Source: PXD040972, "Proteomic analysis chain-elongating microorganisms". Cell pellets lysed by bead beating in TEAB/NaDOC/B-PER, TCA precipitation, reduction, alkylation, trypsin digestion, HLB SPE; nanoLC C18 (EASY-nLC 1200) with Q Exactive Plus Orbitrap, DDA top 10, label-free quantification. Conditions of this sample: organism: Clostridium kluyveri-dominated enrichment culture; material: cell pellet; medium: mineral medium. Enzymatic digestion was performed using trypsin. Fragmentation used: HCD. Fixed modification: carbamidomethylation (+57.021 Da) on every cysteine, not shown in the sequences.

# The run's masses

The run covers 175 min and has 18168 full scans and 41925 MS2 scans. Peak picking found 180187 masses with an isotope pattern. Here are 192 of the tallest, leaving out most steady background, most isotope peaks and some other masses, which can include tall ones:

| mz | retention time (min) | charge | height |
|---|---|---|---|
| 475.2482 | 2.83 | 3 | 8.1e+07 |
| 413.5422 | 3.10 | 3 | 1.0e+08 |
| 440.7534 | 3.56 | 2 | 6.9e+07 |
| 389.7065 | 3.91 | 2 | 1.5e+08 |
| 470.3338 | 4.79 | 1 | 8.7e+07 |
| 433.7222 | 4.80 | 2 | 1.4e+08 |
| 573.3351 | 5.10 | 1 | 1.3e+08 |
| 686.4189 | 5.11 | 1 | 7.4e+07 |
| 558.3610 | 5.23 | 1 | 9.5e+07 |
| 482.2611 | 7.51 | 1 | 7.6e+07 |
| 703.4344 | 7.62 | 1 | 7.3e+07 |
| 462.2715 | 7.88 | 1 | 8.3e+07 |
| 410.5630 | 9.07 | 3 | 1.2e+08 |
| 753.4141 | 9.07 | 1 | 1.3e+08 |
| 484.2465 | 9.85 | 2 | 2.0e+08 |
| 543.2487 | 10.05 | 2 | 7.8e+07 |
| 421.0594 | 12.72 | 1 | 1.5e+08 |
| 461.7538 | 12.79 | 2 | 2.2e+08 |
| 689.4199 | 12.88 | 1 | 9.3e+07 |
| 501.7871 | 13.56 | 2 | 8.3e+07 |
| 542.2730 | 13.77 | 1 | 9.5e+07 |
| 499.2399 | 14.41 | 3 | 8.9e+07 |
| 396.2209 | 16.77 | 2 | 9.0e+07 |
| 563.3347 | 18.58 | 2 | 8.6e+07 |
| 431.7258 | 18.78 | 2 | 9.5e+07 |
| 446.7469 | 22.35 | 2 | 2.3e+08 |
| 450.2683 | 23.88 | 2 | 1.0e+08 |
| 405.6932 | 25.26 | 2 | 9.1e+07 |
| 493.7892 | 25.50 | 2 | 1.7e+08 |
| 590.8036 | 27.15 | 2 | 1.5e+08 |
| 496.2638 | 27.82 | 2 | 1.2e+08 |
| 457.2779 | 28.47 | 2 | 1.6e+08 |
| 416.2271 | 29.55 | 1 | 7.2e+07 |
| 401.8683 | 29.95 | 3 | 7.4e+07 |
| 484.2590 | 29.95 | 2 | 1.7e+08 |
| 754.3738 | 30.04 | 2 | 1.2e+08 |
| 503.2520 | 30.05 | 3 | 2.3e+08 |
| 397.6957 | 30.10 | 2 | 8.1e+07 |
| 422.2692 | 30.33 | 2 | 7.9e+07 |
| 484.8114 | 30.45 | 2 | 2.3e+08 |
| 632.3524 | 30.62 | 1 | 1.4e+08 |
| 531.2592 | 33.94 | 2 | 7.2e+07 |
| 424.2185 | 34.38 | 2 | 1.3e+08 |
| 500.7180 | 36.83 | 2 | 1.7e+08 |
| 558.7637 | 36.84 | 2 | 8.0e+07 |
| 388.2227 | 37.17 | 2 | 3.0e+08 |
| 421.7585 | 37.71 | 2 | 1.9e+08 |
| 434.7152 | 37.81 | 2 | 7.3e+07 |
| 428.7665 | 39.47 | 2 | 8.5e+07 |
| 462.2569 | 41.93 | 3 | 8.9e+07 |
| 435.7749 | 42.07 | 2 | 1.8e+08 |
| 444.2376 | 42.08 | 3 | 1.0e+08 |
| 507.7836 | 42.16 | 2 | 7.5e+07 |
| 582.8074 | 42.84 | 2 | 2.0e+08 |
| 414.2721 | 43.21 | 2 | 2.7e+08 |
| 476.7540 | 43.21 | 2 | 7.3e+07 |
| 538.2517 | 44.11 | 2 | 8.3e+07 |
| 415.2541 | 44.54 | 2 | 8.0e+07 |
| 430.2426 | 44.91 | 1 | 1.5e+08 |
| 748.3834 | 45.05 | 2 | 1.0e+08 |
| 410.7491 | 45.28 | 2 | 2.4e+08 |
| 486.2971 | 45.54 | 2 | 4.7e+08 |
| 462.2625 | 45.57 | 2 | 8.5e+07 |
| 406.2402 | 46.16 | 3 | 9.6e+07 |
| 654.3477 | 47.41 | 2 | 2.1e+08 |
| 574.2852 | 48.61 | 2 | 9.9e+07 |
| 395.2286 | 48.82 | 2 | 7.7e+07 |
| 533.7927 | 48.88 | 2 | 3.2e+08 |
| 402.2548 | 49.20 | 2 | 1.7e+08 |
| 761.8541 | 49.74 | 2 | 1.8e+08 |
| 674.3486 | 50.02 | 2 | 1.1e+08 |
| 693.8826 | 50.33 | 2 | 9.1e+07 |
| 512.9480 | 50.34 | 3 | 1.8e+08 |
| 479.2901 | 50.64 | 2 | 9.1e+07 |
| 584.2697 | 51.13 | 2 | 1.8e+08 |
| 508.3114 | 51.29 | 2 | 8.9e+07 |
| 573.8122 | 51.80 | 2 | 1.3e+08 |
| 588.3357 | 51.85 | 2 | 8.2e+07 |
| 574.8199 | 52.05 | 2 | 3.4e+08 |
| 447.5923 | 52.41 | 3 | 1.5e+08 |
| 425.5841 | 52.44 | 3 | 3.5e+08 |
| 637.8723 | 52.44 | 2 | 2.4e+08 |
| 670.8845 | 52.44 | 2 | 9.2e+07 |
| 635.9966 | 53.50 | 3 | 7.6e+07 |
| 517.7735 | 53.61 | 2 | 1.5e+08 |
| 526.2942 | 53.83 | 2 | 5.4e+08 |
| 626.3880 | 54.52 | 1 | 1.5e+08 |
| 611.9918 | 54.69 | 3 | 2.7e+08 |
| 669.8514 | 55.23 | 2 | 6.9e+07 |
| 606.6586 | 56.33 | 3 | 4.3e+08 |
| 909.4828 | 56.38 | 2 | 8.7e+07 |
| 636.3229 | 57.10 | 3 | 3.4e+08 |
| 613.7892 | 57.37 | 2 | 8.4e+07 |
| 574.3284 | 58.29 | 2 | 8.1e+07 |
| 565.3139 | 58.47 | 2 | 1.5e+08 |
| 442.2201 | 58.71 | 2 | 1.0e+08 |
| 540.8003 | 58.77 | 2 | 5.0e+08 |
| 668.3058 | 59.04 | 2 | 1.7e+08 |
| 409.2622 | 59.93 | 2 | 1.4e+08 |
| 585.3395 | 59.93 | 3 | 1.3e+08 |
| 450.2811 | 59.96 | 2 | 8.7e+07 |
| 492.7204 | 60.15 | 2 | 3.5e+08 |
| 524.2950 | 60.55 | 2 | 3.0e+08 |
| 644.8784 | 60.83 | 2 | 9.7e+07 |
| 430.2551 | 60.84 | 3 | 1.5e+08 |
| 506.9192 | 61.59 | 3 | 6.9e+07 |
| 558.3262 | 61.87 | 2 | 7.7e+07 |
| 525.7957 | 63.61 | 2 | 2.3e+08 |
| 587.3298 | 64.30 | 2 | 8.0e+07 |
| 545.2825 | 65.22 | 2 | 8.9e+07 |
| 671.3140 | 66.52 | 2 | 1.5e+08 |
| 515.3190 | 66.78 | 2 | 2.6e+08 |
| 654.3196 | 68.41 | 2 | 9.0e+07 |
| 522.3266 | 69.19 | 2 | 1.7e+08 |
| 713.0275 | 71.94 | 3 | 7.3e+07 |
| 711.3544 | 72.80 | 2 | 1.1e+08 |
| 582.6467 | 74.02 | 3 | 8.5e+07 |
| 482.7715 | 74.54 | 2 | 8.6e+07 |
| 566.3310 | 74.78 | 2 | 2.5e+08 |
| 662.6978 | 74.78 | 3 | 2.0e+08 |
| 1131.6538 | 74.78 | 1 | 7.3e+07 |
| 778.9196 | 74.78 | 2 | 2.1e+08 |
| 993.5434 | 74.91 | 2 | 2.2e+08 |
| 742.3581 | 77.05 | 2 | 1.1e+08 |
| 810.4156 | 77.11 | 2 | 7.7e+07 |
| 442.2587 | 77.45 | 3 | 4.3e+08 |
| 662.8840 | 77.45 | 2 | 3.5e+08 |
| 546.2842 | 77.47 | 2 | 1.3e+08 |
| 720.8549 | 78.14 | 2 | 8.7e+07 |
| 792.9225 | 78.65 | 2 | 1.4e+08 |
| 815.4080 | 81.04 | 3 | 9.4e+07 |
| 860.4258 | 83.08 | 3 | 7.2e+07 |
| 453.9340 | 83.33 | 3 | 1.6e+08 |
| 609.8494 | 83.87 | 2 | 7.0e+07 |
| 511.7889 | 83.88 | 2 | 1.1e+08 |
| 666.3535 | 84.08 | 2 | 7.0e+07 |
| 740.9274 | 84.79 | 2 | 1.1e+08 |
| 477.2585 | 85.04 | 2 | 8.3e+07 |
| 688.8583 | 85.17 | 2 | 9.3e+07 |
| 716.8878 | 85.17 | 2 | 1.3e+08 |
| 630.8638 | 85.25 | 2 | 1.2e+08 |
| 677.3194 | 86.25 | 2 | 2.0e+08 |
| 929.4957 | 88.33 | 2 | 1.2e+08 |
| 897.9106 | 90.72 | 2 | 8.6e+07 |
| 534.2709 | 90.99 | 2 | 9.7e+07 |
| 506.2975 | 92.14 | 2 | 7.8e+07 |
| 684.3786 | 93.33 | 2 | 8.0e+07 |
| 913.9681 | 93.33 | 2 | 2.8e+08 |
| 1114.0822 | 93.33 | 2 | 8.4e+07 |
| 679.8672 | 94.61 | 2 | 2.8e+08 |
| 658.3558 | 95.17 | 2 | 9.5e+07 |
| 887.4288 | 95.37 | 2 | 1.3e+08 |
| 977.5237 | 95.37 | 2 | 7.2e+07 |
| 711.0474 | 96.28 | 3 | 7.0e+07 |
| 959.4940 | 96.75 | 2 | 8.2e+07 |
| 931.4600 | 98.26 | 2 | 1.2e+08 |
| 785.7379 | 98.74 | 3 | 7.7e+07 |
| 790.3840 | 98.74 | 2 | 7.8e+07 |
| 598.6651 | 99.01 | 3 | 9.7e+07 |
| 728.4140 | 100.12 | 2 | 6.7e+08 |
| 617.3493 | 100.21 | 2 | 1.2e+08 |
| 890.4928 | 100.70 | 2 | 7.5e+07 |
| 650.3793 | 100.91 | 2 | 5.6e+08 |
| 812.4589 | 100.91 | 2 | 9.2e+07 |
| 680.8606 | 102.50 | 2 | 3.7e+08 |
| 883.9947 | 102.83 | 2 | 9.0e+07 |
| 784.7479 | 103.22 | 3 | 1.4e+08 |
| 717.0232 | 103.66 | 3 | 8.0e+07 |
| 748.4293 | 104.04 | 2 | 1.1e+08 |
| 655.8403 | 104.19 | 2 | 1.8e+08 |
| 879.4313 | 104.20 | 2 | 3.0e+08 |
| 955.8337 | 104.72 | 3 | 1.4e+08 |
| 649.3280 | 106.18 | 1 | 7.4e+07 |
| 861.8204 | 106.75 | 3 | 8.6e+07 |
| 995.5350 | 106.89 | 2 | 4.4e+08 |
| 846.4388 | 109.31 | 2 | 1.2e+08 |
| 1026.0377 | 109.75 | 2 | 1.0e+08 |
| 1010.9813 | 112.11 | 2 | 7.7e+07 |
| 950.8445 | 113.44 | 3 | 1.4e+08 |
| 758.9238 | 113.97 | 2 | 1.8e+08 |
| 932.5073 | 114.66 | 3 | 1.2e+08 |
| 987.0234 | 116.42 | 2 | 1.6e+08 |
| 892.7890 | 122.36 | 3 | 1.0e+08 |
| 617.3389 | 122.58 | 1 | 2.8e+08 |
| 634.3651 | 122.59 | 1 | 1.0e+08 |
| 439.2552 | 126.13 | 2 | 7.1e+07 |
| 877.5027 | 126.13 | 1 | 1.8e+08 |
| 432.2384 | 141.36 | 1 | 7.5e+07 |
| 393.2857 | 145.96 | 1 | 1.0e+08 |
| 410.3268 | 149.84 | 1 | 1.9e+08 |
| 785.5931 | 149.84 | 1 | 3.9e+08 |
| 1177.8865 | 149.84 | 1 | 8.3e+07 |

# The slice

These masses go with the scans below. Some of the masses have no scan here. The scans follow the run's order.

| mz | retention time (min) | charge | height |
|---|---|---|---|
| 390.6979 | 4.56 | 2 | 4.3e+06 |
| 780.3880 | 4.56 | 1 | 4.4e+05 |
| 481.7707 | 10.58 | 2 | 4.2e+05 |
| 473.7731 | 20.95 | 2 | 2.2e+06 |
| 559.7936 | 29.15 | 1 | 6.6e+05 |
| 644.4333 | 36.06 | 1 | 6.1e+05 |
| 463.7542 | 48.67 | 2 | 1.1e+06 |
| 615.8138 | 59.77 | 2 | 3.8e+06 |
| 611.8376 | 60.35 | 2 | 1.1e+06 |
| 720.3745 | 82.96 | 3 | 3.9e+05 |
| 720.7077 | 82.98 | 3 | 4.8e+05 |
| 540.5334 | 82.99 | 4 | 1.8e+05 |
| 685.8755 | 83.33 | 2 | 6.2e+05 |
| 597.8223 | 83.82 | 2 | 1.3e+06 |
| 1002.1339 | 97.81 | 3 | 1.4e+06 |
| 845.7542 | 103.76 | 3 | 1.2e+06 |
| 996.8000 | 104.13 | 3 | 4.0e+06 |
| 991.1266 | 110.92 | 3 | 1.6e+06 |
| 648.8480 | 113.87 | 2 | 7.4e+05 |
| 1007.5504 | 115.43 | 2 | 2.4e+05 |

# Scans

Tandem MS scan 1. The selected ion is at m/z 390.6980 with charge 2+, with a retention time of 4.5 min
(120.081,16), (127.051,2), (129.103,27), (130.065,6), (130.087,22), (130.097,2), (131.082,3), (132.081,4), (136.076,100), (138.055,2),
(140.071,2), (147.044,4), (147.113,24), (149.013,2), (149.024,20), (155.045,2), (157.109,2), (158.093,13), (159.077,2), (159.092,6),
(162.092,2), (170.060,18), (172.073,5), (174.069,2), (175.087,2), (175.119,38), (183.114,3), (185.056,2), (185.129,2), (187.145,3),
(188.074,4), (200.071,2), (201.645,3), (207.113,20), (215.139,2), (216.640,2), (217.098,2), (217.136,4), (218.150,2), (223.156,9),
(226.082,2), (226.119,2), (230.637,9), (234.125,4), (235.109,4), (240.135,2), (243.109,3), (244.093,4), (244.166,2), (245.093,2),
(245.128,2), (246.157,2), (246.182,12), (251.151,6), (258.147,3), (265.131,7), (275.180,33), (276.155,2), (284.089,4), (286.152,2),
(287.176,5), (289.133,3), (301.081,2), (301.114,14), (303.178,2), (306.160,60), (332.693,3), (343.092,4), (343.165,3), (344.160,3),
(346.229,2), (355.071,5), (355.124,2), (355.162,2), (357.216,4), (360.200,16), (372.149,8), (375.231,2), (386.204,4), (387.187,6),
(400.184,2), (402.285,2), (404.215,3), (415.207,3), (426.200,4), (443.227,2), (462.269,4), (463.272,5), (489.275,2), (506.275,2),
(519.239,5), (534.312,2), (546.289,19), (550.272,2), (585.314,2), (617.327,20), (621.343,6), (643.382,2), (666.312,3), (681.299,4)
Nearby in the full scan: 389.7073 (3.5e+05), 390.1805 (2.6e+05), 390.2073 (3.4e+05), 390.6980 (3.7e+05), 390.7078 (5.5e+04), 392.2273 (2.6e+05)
Leading candidate: YAGNEVK
Estimated probability: 0.95
Next best: none
Explained peaks: 136.076 is imm Y; 129.103 is y(1)-H2O; 147.113 is y(1); 130.087 is y(1)-NH3; 207.113 is a(2); 617.327 is y(6); 546.289 is y(5); 301.114 is GNE internal; 246.182 is y(2); 372.149 is AGNE internal; 357.216 is y(3)-H2O; 235.109 is b(2); 243.109 is AGN internal; 343.165 is NEV internal; 217.098 is b(2)-H2O; 400.184 is GNEV internal

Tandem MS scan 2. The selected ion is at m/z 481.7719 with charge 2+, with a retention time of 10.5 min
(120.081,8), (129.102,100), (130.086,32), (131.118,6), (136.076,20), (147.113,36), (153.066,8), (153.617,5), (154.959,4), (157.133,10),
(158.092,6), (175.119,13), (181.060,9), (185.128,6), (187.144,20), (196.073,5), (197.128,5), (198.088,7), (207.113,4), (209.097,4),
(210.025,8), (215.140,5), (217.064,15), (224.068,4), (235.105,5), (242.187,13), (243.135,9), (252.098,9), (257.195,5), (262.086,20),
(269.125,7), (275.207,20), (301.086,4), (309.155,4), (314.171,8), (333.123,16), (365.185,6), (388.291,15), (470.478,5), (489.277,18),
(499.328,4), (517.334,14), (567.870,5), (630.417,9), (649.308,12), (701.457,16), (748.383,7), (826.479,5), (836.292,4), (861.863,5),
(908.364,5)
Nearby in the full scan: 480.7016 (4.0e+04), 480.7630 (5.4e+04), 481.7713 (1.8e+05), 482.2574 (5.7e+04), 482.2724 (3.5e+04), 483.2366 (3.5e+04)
Leading candidate: M(ox)NALEIKK
Estimated probability: 0.99
Next best: none
Explained peaks: 129.102 is y(1)-H2O; 147.113 is y(1); 130.086 is y(1)-NH3; 275.207 is y(2); 262.086 is b(2); 701.457 is y(6); 333.123 is b(3); 388.291 is y(3); 517.334 is y(4); 630.417 is y(5); 314.171 is ALE internal; 269.125 is b(3)-CH4SO; 198.088 is b(2)-CH4SO; 257.195 is y(2)-H2O; 499.328 is y(4)-H2O

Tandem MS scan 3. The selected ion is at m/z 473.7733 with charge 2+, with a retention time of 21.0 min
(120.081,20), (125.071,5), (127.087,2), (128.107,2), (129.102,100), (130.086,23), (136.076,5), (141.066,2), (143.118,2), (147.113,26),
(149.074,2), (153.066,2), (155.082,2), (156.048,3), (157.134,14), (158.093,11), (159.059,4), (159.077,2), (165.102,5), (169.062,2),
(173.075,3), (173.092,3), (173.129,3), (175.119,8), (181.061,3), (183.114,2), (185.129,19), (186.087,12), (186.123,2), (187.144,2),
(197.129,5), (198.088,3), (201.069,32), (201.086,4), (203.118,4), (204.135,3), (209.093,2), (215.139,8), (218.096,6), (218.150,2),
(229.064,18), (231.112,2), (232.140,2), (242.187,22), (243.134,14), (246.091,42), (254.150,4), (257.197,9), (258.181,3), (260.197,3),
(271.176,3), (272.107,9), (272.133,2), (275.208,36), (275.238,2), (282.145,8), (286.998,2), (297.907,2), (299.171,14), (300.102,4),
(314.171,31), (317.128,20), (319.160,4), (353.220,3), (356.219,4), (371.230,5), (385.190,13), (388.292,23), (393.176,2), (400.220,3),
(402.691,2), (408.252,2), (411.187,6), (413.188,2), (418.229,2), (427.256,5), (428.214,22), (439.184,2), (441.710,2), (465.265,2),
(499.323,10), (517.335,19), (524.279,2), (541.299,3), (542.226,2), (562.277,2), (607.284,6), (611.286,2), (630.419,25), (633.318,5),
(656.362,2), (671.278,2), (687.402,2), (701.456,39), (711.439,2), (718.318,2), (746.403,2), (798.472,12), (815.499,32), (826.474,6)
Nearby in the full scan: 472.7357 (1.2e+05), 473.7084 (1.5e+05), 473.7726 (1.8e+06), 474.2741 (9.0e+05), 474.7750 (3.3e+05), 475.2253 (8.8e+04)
Relative to scan 2, the neutral mass is about 16.00 Da lighter. Shared peaks include scan 2's y(1), y(2), y(3), y(4), y(5) and y(6). Moved by the same mass: that scan's b(2) to 246.091, b(3) to 317.128.
Leading candidate: MNALEIKK
Estimated probability: 0.99
Next best: none
Explained peaks: 129.102 is y(1)-H2O; 246.091 is b(2); 701.456 is y(6); 275.208 is y(2); 815.499 is y(7); 314.171 is ALE internal; 147.113 is y(1); 630.419 is y(5); 130.086 is y(1)-NH3; 388.292 is y(3); 428.214 is NALE internal; 317.128 is b(3); 517.335 is y(4); 229.064 is b(2)-NH3; 299.171 is NAL internal; 798.472 is y(7)-NH3; 499.323 is y(4)-H2O; 257.197 is y(2)-H2O; 218.096 is a(2); 427.256 is ALEI internal; 371.230 is EIK internal; 300.102 is b(3)-NH3; 356.219 is LEI internal; 353.220 is EIK-H2O internal; 258.181 is y(2)-NH3; 413.188 is b(4)-NH3; 465.265 is prec-NH3^2; 542.226 is b(5)-NH3; 408.252 is y(7)^2

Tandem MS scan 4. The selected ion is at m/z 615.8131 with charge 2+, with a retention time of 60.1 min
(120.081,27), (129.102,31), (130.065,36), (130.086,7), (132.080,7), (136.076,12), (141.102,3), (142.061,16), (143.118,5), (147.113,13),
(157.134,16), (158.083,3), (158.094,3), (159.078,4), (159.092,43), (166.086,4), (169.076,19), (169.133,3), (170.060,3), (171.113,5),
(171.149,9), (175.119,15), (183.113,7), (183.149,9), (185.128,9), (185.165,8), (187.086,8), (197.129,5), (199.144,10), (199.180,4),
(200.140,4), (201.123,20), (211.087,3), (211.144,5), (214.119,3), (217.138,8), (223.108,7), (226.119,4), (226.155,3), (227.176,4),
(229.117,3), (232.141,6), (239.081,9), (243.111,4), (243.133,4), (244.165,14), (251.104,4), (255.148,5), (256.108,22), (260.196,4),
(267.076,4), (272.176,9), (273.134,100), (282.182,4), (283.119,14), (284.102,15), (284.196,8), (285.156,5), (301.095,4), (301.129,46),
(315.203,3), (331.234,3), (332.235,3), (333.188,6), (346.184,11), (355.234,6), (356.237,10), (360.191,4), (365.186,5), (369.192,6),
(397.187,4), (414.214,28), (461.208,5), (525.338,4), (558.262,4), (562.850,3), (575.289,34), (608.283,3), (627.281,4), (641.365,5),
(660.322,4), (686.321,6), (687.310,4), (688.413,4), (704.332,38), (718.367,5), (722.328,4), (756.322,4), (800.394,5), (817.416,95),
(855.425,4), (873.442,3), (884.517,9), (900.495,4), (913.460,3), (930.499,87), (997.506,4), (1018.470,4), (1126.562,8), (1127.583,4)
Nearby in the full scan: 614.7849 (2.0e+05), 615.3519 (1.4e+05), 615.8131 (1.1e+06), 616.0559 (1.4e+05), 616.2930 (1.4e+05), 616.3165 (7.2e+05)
Leading candidate: NWILENQTGR
Estimated probability: 0.99
Next best: none
Explained peaks: 273.134 is a(2); 817.416 is y(7); 930.499 is y(8); 301.129 is b(2); 159.092 is imm W; 704.332 is y(6); 575.289 is y(5); 414.214 is b(3); 175.119 is y(1); 284.102 is b(2)-NH3; 283.119 is b(2)-H2O; 333.188 is y(3); 232.141 is y(2); 686.321 is y(6)-H2O; 800.394 is y(7)-NH3; 227.176 is IL internal; 687.310 is y(6)-NH3; 199.180 is IL-CO internal; 558.262 is y(5)-NH3; 397.187 is b(3)-NH3; 243.133 is LE internal; 159.078 is TG internal; 158.094 is y(1)-NH3

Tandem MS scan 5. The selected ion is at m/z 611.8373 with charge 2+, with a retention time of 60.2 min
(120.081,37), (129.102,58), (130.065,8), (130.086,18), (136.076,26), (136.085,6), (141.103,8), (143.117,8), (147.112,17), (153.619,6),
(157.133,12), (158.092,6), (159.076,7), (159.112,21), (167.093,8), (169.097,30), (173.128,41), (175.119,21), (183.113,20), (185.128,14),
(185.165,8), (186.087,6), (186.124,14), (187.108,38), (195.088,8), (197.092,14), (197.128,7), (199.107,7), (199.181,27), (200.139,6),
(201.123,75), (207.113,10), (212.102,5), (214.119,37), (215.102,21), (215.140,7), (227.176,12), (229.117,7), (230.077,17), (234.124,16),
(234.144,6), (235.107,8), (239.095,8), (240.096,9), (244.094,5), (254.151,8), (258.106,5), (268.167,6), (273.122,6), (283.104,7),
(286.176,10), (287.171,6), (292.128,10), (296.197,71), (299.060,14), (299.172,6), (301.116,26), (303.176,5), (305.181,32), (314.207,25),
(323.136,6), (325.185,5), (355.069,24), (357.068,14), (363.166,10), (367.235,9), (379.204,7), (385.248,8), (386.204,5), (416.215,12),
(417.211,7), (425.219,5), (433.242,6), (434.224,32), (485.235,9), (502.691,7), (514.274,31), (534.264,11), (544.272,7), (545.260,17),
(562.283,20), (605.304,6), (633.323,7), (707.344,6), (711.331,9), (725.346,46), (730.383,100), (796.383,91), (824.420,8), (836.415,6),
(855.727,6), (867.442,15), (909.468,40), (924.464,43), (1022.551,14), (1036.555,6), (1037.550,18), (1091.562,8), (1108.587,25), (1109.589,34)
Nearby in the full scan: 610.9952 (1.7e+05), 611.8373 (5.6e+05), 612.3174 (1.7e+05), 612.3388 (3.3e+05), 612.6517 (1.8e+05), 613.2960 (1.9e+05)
Leading candidate: ISLIAYQEGTK
Estimated probability: 0.99
Next best: none
Explained peaks: 796.383 is y(7); 201.123 is b(2); 296.197 is b(3)-H2O; 129.102 is y(1)-H2O; 725.346 is y(6); 173.128 is a(2); 909.468 is y(8); 1109.589 is y(10); 434.224 is y(4); 305.181 is y(3); 136.076 is imm Y; 314.207 is b(3); 183.113 is b(2)-H2O; 562.283 is y(5); 130.086 is y(1)-NH3; 545.260 is y(5)-NH3; 147.112 is y(1); 1022.551 is y(9); 416.215 is y(4)-H2O; 363.166 is AYQ internal; 544.272 is y(5)-H2O; 287.171 is y(3)-H2O

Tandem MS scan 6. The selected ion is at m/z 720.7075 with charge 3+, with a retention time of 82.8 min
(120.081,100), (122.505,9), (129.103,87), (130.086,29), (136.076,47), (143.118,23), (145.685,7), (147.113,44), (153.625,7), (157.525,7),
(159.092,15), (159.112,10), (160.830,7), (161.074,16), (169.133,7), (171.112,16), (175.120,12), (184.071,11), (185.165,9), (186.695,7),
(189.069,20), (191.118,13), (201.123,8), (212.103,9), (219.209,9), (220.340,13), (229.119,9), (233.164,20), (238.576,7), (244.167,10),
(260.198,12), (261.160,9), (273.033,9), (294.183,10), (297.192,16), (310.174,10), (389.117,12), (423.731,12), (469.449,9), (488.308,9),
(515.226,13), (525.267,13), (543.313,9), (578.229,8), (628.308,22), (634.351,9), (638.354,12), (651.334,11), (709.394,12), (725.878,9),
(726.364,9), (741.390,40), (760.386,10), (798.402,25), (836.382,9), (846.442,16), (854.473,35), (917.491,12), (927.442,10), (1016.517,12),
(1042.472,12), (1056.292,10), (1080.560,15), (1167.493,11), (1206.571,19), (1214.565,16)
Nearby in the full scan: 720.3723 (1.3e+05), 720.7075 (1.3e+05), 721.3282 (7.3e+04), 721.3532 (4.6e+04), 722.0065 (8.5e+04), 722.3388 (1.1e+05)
Leading candidate: NREDILLVSDSAHALGASYK as its M+1 isotope
Estimated probability: 0.99
Next best: none
Explained peaks: 129.103 is y(1)-H2O; 136.076 is imm Y; 147.113 is y(1); 741.390 is b(6); 854.473 is b(7); 130.086 is y(1)-NH3; 628.308 is b(5); 1206.571 is y(12); 846.442 is y(8); 525.267 is y(5); 515.226 is b(4); 709.394 is y(7); 917.491 is y(9); 423.731 is y(8)^2; 638.354 is y(6); 310.174 is y(2); 725.878 is b(13)^2

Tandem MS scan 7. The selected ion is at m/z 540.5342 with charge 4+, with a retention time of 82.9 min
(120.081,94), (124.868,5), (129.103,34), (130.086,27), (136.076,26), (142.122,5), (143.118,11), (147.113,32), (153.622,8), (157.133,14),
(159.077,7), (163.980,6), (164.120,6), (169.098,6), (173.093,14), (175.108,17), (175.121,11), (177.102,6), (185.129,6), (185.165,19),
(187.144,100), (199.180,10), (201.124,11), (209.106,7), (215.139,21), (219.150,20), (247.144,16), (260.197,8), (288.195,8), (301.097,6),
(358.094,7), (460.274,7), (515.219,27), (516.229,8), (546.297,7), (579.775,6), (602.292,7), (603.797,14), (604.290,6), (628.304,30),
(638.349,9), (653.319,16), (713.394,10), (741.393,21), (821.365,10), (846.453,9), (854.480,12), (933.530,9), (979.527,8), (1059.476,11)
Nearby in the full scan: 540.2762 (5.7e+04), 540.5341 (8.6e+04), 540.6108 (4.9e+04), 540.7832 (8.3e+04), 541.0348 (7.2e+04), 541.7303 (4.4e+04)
Leading candidate: NREDILLVSDSAHALGASYK
Estimated probability: 0.90
Next best: none
Explained peaks: 129.103 is y(1)-H2O; 147.113 is y(1); 628.304 is b(5); 515.219 is b(4); 130.086 is y(1)-NH3; 136.076 is imm Y; 741.393 is b(6); 653.319 is y(13)^2; 603.797 is y(12)^2; 854.480 is b(7); 713.394 is a(6); 638.349 is y(6); 846.453 is y(8)

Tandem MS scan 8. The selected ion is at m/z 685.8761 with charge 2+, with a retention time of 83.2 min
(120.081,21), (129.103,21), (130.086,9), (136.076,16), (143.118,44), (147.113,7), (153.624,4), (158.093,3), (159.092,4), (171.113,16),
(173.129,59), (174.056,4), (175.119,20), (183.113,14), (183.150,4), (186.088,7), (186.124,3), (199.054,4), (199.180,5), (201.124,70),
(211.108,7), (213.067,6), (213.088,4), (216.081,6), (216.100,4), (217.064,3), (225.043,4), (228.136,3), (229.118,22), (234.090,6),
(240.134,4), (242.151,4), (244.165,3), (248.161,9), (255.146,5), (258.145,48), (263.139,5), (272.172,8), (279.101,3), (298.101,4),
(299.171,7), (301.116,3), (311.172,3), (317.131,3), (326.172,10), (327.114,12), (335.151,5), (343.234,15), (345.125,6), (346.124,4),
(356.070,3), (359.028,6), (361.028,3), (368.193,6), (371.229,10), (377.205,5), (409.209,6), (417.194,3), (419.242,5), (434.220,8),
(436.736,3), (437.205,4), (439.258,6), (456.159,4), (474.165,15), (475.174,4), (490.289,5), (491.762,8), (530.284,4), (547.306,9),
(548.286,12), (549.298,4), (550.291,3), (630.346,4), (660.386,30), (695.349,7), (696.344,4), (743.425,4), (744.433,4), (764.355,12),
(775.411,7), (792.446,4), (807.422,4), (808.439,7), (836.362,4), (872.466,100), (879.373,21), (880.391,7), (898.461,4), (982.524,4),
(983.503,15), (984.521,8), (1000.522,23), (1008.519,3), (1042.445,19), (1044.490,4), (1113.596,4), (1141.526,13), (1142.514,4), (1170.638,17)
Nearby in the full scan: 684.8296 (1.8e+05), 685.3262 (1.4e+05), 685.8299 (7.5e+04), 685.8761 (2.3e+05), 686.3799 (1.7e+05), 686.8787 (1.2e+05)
Leading candidate: SIGIQPDIIVCR
Estimated probability: 0.99
Next best: none
Explained peaks: 872.466 is y(7); 201.124 is b(2); 173.129 is a(2); 258.145 is b(3); 143.118 is IG-CO internal; 660.386 is y(5); 1000.522 is y(8); 229.118 is DI internal; 175.119 is y(1); 1170.638 is y(10); 171.113 is IG internal; 983.503 is y(8)-NH3; 343.234 is a(4); 183.113 is b(2)-H2O; 371.229 is b(4); 326.172 is PDI internal; 547.306 is y(4); 434.220 is y(3); 491.762 is y(8)-H2O^2; 299.171 is GIQ internal; 775.411 is y(6); 439.258 is PDII internal; 335.151 is y(2); 240.134 is b(3)-H2O; 242.151 is IQ internal; 982.524 is y(8)-H2O; 213.088 is PD internal; 1113.596 is y(9); 530.284 is y(4)-NH3; 807.422 is b(8)-NH3; 158.093 is y(1)-NH3; 417.194 is y(3)-NH3; 436.736 is y(7)^2

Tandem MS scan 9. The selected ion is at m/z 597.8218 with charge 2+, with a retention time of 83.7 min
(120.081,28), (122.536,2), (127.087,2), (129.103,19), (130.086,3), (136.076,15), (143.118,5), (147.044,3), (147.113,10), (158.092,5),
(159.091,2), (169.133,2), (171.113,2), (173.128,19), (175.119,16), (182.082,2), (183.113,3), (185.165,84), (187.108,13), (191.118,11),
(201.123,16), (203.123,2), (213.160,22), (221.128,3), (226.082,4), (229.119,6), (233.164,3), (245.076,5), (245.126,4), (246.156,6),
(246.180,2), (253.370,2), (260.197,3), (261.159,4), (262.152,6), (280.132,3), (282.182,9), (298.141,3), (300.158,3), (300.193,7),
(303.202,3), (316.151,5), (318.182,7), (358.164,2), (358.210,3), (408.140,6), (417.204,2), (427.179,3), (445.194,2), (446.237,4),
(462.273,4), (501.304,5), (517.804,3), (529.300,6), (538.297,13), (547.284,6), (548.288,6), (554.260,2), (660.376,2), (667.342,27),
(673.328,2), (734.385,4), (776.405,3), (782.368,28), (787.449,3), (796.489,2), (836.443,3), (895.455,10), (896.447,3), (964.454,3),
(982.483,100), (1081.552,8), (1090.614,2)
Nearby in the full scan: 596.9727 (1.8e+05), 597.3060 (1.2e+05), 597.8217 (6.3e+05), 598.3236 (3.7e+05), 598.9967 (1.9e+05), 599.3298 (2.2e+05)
Leading candidate: LVSLDEYISR
Estimated probability: 0.99
Next best: none
Explained peaks: 982.483 is y(8); 185.165 is a(2); 782.368 is y(6); 667.342 is y(5); 213.160 is b(2); 173.128 is SL-CO internal; 175.119 is y(1); 201.123 is SL internal; 136.076 is imm Y; 538.297 is y(4); 187.108 is VS internal; 895.455 is y(7); 282.182 is b(3)-H2O; 1081.552 is y(9); 300.193 is b(3); 262.152 is y(2); 408.140 is DEY internal; 229.119 is LD internal; 158.092 is y(1)-NH3; 245.076 is DE internal; 316.151 is SLD internal; 245.126 is y(2)-NH3; 183.113 is SL-H2O internal; 298.141 is SLD-H2O internal; 358.210 is y(3)-NH3; 445.194 is SLDE internal

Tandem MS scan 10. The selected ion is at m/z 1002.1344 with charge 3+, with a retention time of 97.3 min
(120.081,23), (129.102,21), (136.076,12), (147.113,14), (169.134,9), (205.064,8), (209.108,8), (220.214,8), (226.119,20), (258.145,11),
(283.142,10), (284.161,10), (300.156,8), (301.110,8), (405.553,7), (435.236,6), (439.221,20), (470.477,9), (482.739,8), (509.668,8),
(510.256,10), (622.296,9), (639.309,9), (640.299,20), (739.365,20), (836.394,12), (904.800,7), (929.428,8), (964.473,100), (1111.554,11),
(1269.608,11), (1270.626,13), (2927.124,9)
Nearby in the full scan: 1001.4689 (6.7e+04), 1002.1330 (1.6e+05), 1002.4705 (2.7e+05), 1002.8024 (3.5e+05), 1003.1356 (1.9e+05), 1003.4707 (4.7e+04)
Leading candidate: QDGDKLPVSTFVGM(ox)EDGTFPQGTAAYEK
Estimated probability: 0.90
Next best: none
Explained peaks: 964.473 is y(9); 120.081 is imm F; 129.102 is y(1)-H2O; 739.365 is y(7); 439.221 is y(3); 640.299 is b(6)-NH3; 226.119 is PQ internal; 147.113 is y(1); 1270.626 is b(12)-NH3; 136.076 is imm Y; 1269.608 is y(12); 1111.554 is y(10); 258.145 is y(2)-H2O; 283.142 is PQG internal; 284.161 is PVS internal; 510.256 is y(4); 639.309 is b(6)-H2O; 205.064 is GM(ox) internal; 482.739 is y(9)^2; 301.110 is b(3)

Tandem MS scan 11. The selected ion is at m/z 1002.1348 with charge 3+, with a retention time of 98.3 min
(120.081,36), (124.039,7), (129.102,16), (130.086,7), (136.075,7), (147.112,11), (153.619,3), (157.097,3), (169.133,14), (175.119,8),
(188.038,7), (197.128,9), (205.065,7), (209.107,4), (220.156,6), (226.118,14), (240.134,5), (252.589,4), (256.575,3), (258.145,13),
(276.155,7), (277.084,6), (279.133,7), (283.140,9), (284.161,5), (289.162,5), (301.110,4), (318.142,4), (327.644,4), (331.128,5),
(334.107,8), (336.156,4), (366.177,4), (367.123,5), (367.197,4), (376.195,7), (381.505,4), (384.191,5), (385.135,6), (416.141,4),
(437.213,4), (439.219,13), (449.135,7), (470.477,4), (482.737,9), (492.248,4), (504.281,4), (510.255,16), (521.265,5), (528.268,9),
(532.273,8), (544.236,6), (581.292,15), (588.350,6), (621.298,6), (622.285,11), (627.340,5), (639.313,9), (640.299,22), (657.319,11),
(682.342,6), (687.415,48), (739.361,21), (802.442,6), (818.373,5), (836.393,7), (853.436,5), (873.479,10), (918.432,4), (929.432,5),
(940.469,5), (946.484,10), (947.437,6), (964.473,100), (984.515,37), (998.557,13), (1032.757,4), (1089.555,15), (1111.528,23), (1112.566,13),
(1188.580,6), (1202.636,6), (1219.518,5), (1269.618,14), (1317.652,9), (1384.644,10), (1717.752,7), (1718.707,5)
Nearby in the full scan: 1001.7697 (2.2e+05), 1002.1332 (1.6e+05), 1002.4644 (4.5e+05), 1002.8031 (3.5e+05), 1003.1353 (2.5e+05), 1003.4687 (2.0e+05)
The same precursor as scan 10. Recurring here: scan 10's b(3), y(1), y(3), y(4), y(7), y(9), y(9)^2 and y(12).
Leading candidate: QDGDKLPVSTFVGM(ox)EDGTFPQGTAAYEK
Estimated probability: 0.99
Next best: none
Explained peaks: 964.473 is y(9); 120.081 is imm F; 1111.528 is y(10); 640.299 is b(6)-NH3; 739.361 is y(7); 129.102 is y(1)-H2O; 510.255 is y(4); 581.292 is y(5); 169.133 is PV-CO internal; 1269.618 is y(12); 226.118 is PQ internal; 439.219 is y(3); 258.145 is y(2)-H2O; 147.112 is y(1); 657.319 is b(6); 1384.644 is y(13); 283.140 is PQG internal; 482.737 is y(9)^2; 639.313 is b(6)-H2O; 197.128 is PV internal; 334.107 is GM(ox)E internal; 532.273 is PVSTF internal; 1717.752 is y(16); 136.075 is imm Y; 449.135 is GM(ox)ED internal; 130.086 is y(1)-NH3; 276.155 is y(2); 205.065 is GM(ox) internal; 1188.580 is b(11); 682.342 is y(6); 544.236 is b(5); 947.437 is b(18)^2; 277.084 is M(ox)E internal; 853.436 is b(8); 940.469 is b(9); 284.161 is PVS internal; 521.265 is b(10)^2; 301.110 is b(3); 416.141 is b(4); 492.248 is y(4)-H2O; 336.156 is STF internal; 157.097 is VG internal

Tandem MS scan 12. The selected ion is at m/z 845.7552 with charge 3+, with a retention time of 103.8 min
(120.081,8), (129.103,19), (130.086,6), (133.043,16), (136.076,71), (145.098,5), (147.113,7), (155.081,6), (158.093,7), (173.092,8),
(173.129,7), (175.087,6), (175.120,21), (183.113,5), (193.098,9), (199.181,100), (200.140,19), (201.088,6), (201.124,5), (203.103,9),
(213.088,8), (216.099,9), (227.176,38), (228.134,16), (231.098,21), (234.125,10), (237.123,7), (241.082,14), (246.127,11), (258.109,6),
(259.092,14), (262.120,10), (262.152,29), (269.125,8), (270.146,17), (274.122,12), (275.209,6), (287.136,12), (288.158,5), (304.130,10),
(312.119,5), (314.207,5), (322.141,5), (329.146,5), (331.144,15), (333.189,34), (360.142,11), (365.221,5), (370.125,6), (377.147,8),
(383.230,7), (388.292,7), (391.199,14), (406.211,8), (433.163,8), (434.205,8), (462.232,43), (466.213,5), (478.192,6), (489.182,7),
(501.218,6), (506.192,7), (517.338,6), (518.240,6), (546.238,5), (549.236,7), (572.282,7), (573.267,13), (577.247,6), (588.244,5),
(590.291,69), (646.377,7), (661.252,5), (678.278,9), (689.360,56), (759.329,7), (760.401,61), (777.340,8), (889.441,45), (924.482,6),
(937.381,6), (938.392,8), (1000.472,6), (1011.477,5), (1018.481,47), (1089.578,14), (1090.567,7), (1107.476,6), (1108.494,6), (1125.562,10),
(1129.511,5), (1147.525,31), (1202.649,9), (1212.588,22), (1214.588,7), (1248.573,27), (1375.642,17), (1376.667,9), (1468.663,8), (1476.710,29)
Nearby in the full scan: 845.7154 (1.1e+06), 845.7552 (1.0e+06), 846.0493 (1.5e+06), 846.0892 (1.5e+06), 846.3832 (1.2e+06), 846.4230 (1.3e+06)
Leading candidate: IISSLCGTNITYSSNFMEELKK
Estimated probability: 0.99
Next best: none
Explained peaks: 199.181 is a(2); 136.076 is imm Y; 760.401 is y(6)-NH3; 227.176 is b(2); 1476.710 is y(12); 1212.588 is y(10); 129.103 is y(1)-H2O; 270.146 is ISS-H2O internal; 1375.642 is y(11); 133.043 is imm C(cam); 331.144 is LCG internal; 1125.562 is y(9); 120.081 is imm F; 147.113 is y(1); 383.230 is b(4)-H2O; 388.292 is y(3); 646.377 is y(5); 517.338 is y(4); 275.209 is y(2); 924.482 is y(7); 130.086 is y(1)-NH3; 288.158 is ISS internal; 1011.477 is y(17)^2; 314.207 is b(3)

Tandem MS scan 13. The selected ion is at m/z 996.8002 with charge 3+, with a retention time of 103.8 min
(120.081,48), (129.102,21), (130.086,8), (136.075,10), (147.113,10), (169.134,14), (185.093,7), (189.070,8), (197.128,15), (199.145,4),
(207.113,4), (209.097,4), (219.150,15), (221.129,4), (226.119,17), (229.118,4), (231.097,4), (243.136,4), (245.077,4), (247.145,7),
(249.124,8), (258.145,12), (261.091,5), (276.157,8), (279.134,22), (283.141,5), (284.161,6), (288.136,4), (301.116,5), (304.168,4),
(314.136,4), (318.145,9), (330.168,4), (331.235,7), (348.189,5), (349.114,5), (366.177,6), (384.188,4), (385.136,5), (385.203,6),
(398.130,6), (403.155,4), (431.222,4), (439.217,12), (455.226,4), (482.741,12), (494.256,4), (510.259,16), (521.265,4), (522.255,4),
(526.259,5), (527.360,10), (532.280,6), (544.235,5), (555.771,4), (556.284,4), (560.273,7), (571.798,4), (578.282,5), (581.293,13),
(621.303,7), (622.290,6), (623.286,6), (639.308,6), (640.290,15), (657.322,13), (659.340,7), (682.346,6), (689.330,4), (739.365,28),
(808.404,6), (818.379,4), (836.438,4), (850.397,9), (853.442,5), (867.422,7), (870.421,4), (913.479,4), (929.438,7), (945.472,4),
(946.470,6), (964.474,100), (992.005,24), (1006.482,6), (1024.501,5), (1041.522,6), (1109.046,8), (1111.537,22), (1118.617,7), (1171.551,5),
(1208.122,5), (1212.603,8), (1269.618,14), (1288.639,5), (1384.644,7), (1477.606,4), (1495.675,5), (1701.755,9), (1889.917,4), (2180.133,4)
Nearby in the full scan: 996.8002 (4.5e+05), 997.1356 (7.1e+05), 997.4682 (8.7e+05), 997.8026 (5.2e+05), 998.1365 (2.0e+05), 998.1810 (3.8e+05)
Relative to scan 10, this peptide measures about 16.00 Da lighter. Shared peaks include scan 10's y(1), y(3), y(4), y(7), y(9), y(9)^2, y(10) and y(12).
Leading candidate: QDGDKLPVSTFVGMEDGTFPQGTAAYEK
Estimated probability: 0.99
Next best: none
Explained peaks: 964.474 is y(9); 120.081 is imm F; 739.365 is y(7); 1111.537 is y(10); 129.102 is y(1)-H2O; 226.119 is PQ internal; 510.259 is y(4); 219.150 is FV-CO internal; 640.290 is b(6)-NH3; 197.128 is PV internal; 169.134 is PV-CO internal; 1269.618 is y(12); 657.322 is b(6); 581.293 is y(5); 439.217 is y(3); 258.145 is y(2)-H2O; 482.741 is y(9)^2; 147.113 is y(1); 136.075 is imm Y; 850.397 is y(8)-NH3; 1701.755 is y(16); 1212.603 is y(11); 130.086 is y(1)-NH3; 249.124 is TF internal; 276.157 is y(2); 189.070 is GM internal; 247.145 is FV internal; 1384.644 is y(13); 867.422 is y(8); 946.470 is y(9)-H2O; 284.161 is PVS internal; 639.308 is b(6)-H2O; 682.346 is y(6); 532.280 is PVSTF internal; 1041.522 is b(10); 398.130 is b(4)-H2O; 1171.551 is b(11)-NH3; 544.235 is b(5); 283.141 is PQG internal; 261.091 is ME internal; 1024.501 is b(10)-NH3; 853.442 is b(8); 1495.675 is y(14)-H2O; 301.116 is b(3); 455.226 is PQGTA internal; 304.168 is FVG internal; 245.077 is ED internal; 221.129 is TF-CO internal; 384.188 is PQGT internal; 521.265 is b(10)^2; 556.284 is y(10)^2; 288.136 is VGM internal

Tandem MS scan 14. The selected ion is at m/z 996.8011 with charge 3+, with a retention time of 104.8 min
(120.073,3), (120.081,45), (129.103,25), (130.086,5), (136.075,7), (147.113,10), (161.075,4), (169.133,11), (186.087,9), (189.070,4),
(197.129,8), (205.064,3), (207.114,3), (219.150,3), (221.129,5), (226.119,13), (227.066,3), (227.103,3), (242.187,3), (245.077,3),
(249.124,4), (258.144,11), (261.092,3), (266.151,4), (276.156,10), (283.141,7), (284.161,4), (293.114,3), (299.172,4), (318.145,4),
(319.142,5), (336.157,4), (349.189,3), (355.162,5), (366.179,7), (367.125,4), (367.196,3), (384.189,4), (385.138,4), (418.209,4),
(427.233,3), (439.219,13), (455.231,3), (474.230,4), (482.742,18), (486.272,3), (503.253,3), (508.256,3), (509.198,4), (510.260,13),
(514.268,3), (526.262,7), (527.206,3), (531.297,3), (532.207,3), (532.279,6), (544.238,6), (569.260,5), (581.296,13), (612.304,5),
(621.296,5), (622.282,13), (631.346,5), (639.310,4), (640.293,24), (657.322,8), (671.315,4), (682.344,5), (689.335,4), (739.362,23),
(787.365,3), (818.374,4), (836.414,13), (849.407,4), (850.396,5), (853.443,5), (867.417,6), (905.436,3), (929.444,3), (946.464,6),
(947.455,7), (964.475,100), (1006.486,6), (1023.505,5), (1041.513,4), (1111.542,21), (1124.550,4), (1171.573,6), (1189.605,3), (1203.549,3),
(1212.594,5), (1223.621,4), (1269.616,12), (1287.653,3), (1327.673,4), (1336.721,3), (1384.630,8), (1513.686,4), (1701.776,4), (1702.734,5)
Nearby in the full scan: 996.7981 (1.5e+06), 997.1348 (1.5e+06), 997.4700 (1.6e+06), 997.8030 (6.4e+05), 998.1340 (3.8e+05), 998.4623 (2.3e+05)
Same precursor as scan 13. Shared peaks include that scan's y(7), y(8), y(9), y(9)^2, y(10), y(11), y(12) and y(13).
Leading candidate: QDGDKLPVSTFVGMEDGTFPQGTAAYEK
Estimated probability: 0.99
Next best: none
Explained peaks: 964.475 is y(9); 120.081 is imm F; 129.103 is y(1)-H2O; 640.293 is b(6)-NH3; 739.362 is y(7); 1111.542 is y(10); 482.742 is y(9)^2; 226.119 is PQ internal; 836.414 is b(8)-NH3; 510.260 is y(4); 581.296 is y(5); 439.219 is y(3); 1269.616 is y(12); 169.133 is PV-CO internal; 258.144 is y(2)-H2O; 276.156 is y(2); 147.113 is y(1); 186.087 is QG internal; 657.322 is b(6); 1384.630 is y(13); 197.129 is PV internal; 283.141 is PQG internal; 947.455 is y(9)-NH3; 526.262 is PQGTAA internal; 136.075 is imm Y; 532.279 is PVSTF internal; 867.417 is y(8); 544.238 is b(5); 946.464 is y(9)-H2O; 1171.573 is b(11)-NH3; 682.344 is y(6); 130.086 is y(1)-NH3; 631.346 is PVSTFV internal; 1212.594 is y(11); 850.396 is y(8)-NH3; 221.129 is TF-CO internal; 853.443 is b(8); 1023.505 is b(10)-H2O; 384.189 is PQGT internal; 189.070 is GM internal; 266.151 is PVS-H2O internal; 161.075 is GM-CO internal; 284.161 is PVS internal; 1513.686 is y(14); 474.230 is y(9)-NH3^2; 639.310 is b(6)-H2O; 336.157 is STF internal; 249.124 is TF internal; 318.145 is STF-H2O internal; 1041.513 is b(10); 849.407 is y(8)-H2O; 242.187 is KL internal; 527.206 is b(5)-NH3; 245.077 is ED internal; 261.092 is ME internal; 227.066 is b(2)-NH3; 293.114 is YE internal; 1287.653 is b(12)

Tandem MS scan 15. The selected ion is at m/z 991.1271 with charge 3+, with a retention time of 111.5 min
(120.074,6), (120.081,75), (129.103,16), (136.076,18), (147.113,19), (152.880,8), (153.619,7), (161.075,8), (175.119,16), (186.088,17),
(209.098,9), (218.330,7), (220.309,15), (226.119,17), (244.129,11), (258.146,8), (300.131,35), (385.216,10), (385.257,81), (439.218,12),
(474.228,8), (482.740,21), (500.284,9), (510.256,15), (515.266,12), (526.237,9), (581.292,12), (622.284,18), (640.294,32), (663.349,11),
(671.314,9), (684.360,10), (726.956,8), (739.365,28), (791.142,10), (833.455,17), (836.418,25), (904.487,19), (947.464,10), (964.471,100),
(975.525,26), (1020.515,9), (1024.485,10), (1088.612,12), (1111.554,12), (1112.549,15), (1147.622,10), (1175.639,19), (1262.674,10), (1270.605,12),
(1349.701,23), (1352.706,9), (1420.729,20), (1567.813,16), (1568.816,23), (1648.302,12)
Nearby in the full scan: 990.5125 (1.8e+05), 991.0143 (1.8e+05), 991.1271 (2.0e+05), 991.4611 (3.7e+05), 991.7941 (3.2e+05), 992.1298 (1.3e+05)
Relative to scan 13, this peptide measures about 17.02 Da lighter. Shared peaks include that scan's y(1), y(3), y(4), y(5), y(7), y(9), y(9)^2 and y(10). Moved by the same mass: that scan's b(6) to 640.294, b(8) to 836.418, b(10) to 1024.485.
Leading candidate: (pyro)-QDGDKLPVSTFVGMEDGTFPQGTAAYEK
Estimated probability: 0.90
Next best: none
Explained peaks: 964.471 is y(9); 120.081 is imm F; 640.294 is b(6); 739.365 is y(7); 836.418 is b(8); 482.740 is y(9)^2; 147.113 is y(1); 136.076 is imm Y; 622.284 is b(6)-H2O; 186.088 is QG internal; 226.119 is PQ internal; 129.103 is y(1)-H2O; 1112.549 is y(10) 13C; 510.256 is y(4); 439.218 is y(3); 581.292 is y(5); 1111.554 is y(10); 244.129 is DK internal; 1024.485 is b(10); 474.228 is y(9)-NH3^2; 258.146 is y(2)-H2O

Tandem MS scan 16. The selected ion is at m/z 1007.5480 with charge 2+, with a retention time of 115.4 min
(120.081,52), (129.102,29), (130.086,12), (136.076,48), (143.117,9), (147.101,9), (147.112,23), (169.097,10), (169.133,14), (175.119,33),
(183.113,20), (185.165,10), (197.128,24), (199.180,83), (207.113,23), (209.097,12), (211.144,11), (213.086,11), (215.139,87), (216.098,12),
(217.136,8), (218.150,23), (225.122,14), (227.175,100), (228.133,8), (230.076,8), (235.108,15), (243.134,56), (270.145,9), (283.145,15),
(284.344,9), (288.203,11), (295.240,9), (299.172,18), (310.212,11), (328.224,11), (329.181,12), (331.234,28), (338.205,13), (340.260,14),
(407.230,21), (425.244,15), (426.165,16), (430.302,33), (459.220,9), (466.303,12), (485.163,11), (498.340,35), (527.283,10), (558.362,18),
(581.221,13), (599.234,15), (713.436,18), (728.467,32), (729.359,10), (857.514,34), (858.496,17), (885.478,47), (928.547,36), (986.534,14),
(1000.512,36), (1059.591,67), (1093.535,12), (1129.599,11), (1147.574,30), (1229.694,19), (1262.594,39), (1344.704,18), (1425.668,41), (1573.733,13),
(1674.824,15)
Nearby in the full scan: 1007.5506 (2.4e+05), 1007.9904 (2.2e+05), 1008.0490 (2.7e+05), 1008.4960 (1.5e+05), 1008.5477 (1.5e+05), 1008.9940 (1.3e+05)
Leading candidate: LLLTNDDGIMAEGIQVLAK
Estimated probability: 0.99
Next best: none
Explained peaks: 227.175 is b(2); 199.180 is a(2); 1059.591 is y(10); 928.547 is y(9); 857.514 is y(8); 430.302 is y(4); 728.467 is y(7); 129.102 is y(1)-H2O; 331.234 is y(3); 147.112 is y(1); 218.150 is y(2); 1229.694 is y(12); 558.362 is y(5); 1344.704 is y(13); 299.172 is GIQ internal; 1674.824 is y(16); 340.260 is b(3); 130.086 is y(1)-NH3; 329.181 is LTN internal; 310.212 is LLT-H2O internal; 328.224 is LLT internal

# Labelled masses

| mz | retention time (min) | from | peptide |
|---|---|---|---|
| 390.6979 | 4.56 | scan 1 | YAGNEVK |
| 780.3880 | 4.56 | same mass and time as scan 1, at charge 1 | YAGNEVK |
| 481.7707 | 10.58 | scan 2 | M(ox)NALEIKK |
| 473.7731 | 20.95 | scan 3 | MNALEIKK |
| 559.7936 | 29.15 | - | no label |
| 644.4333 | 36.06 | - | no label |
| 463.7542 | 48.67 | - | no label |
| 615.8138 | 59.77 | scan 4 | NWILENQTGR |
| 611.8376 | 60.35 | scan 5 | ISLIAYQEGTK |
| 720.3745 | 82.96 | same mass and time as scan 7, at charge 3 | NREDILLVSDSAHALGASYK |
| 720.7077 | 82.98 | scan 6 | NREDILLVSDSAHALGASYK as its M+1 isotope |
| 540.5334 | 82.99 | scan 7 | NREDILLVSDSAHALGASYK |
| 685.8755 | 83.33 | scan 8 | SIGIQPDIIVCR |
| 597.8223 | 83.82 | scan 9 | LVSLDEYISR |
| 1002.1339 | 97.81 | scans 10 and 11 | QDGDKLPVSTFVGM(ox)EDGTFPQGTAAYEK |
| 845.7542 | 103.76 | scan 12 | IISSLCGTNITYSSNFMEELKK |
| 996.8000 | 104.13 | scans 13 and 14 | QDGDKLPVSTFVGMEDGTFPQGTAAYEK |
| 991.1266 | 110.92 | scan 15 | (pyro)-QDGDKLPVSTFVGMEDGTFPQGTAAYEK |
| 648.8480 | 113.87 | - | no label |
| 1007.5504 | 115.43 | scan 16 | LLLTNDDGIMAEGIQVLAK |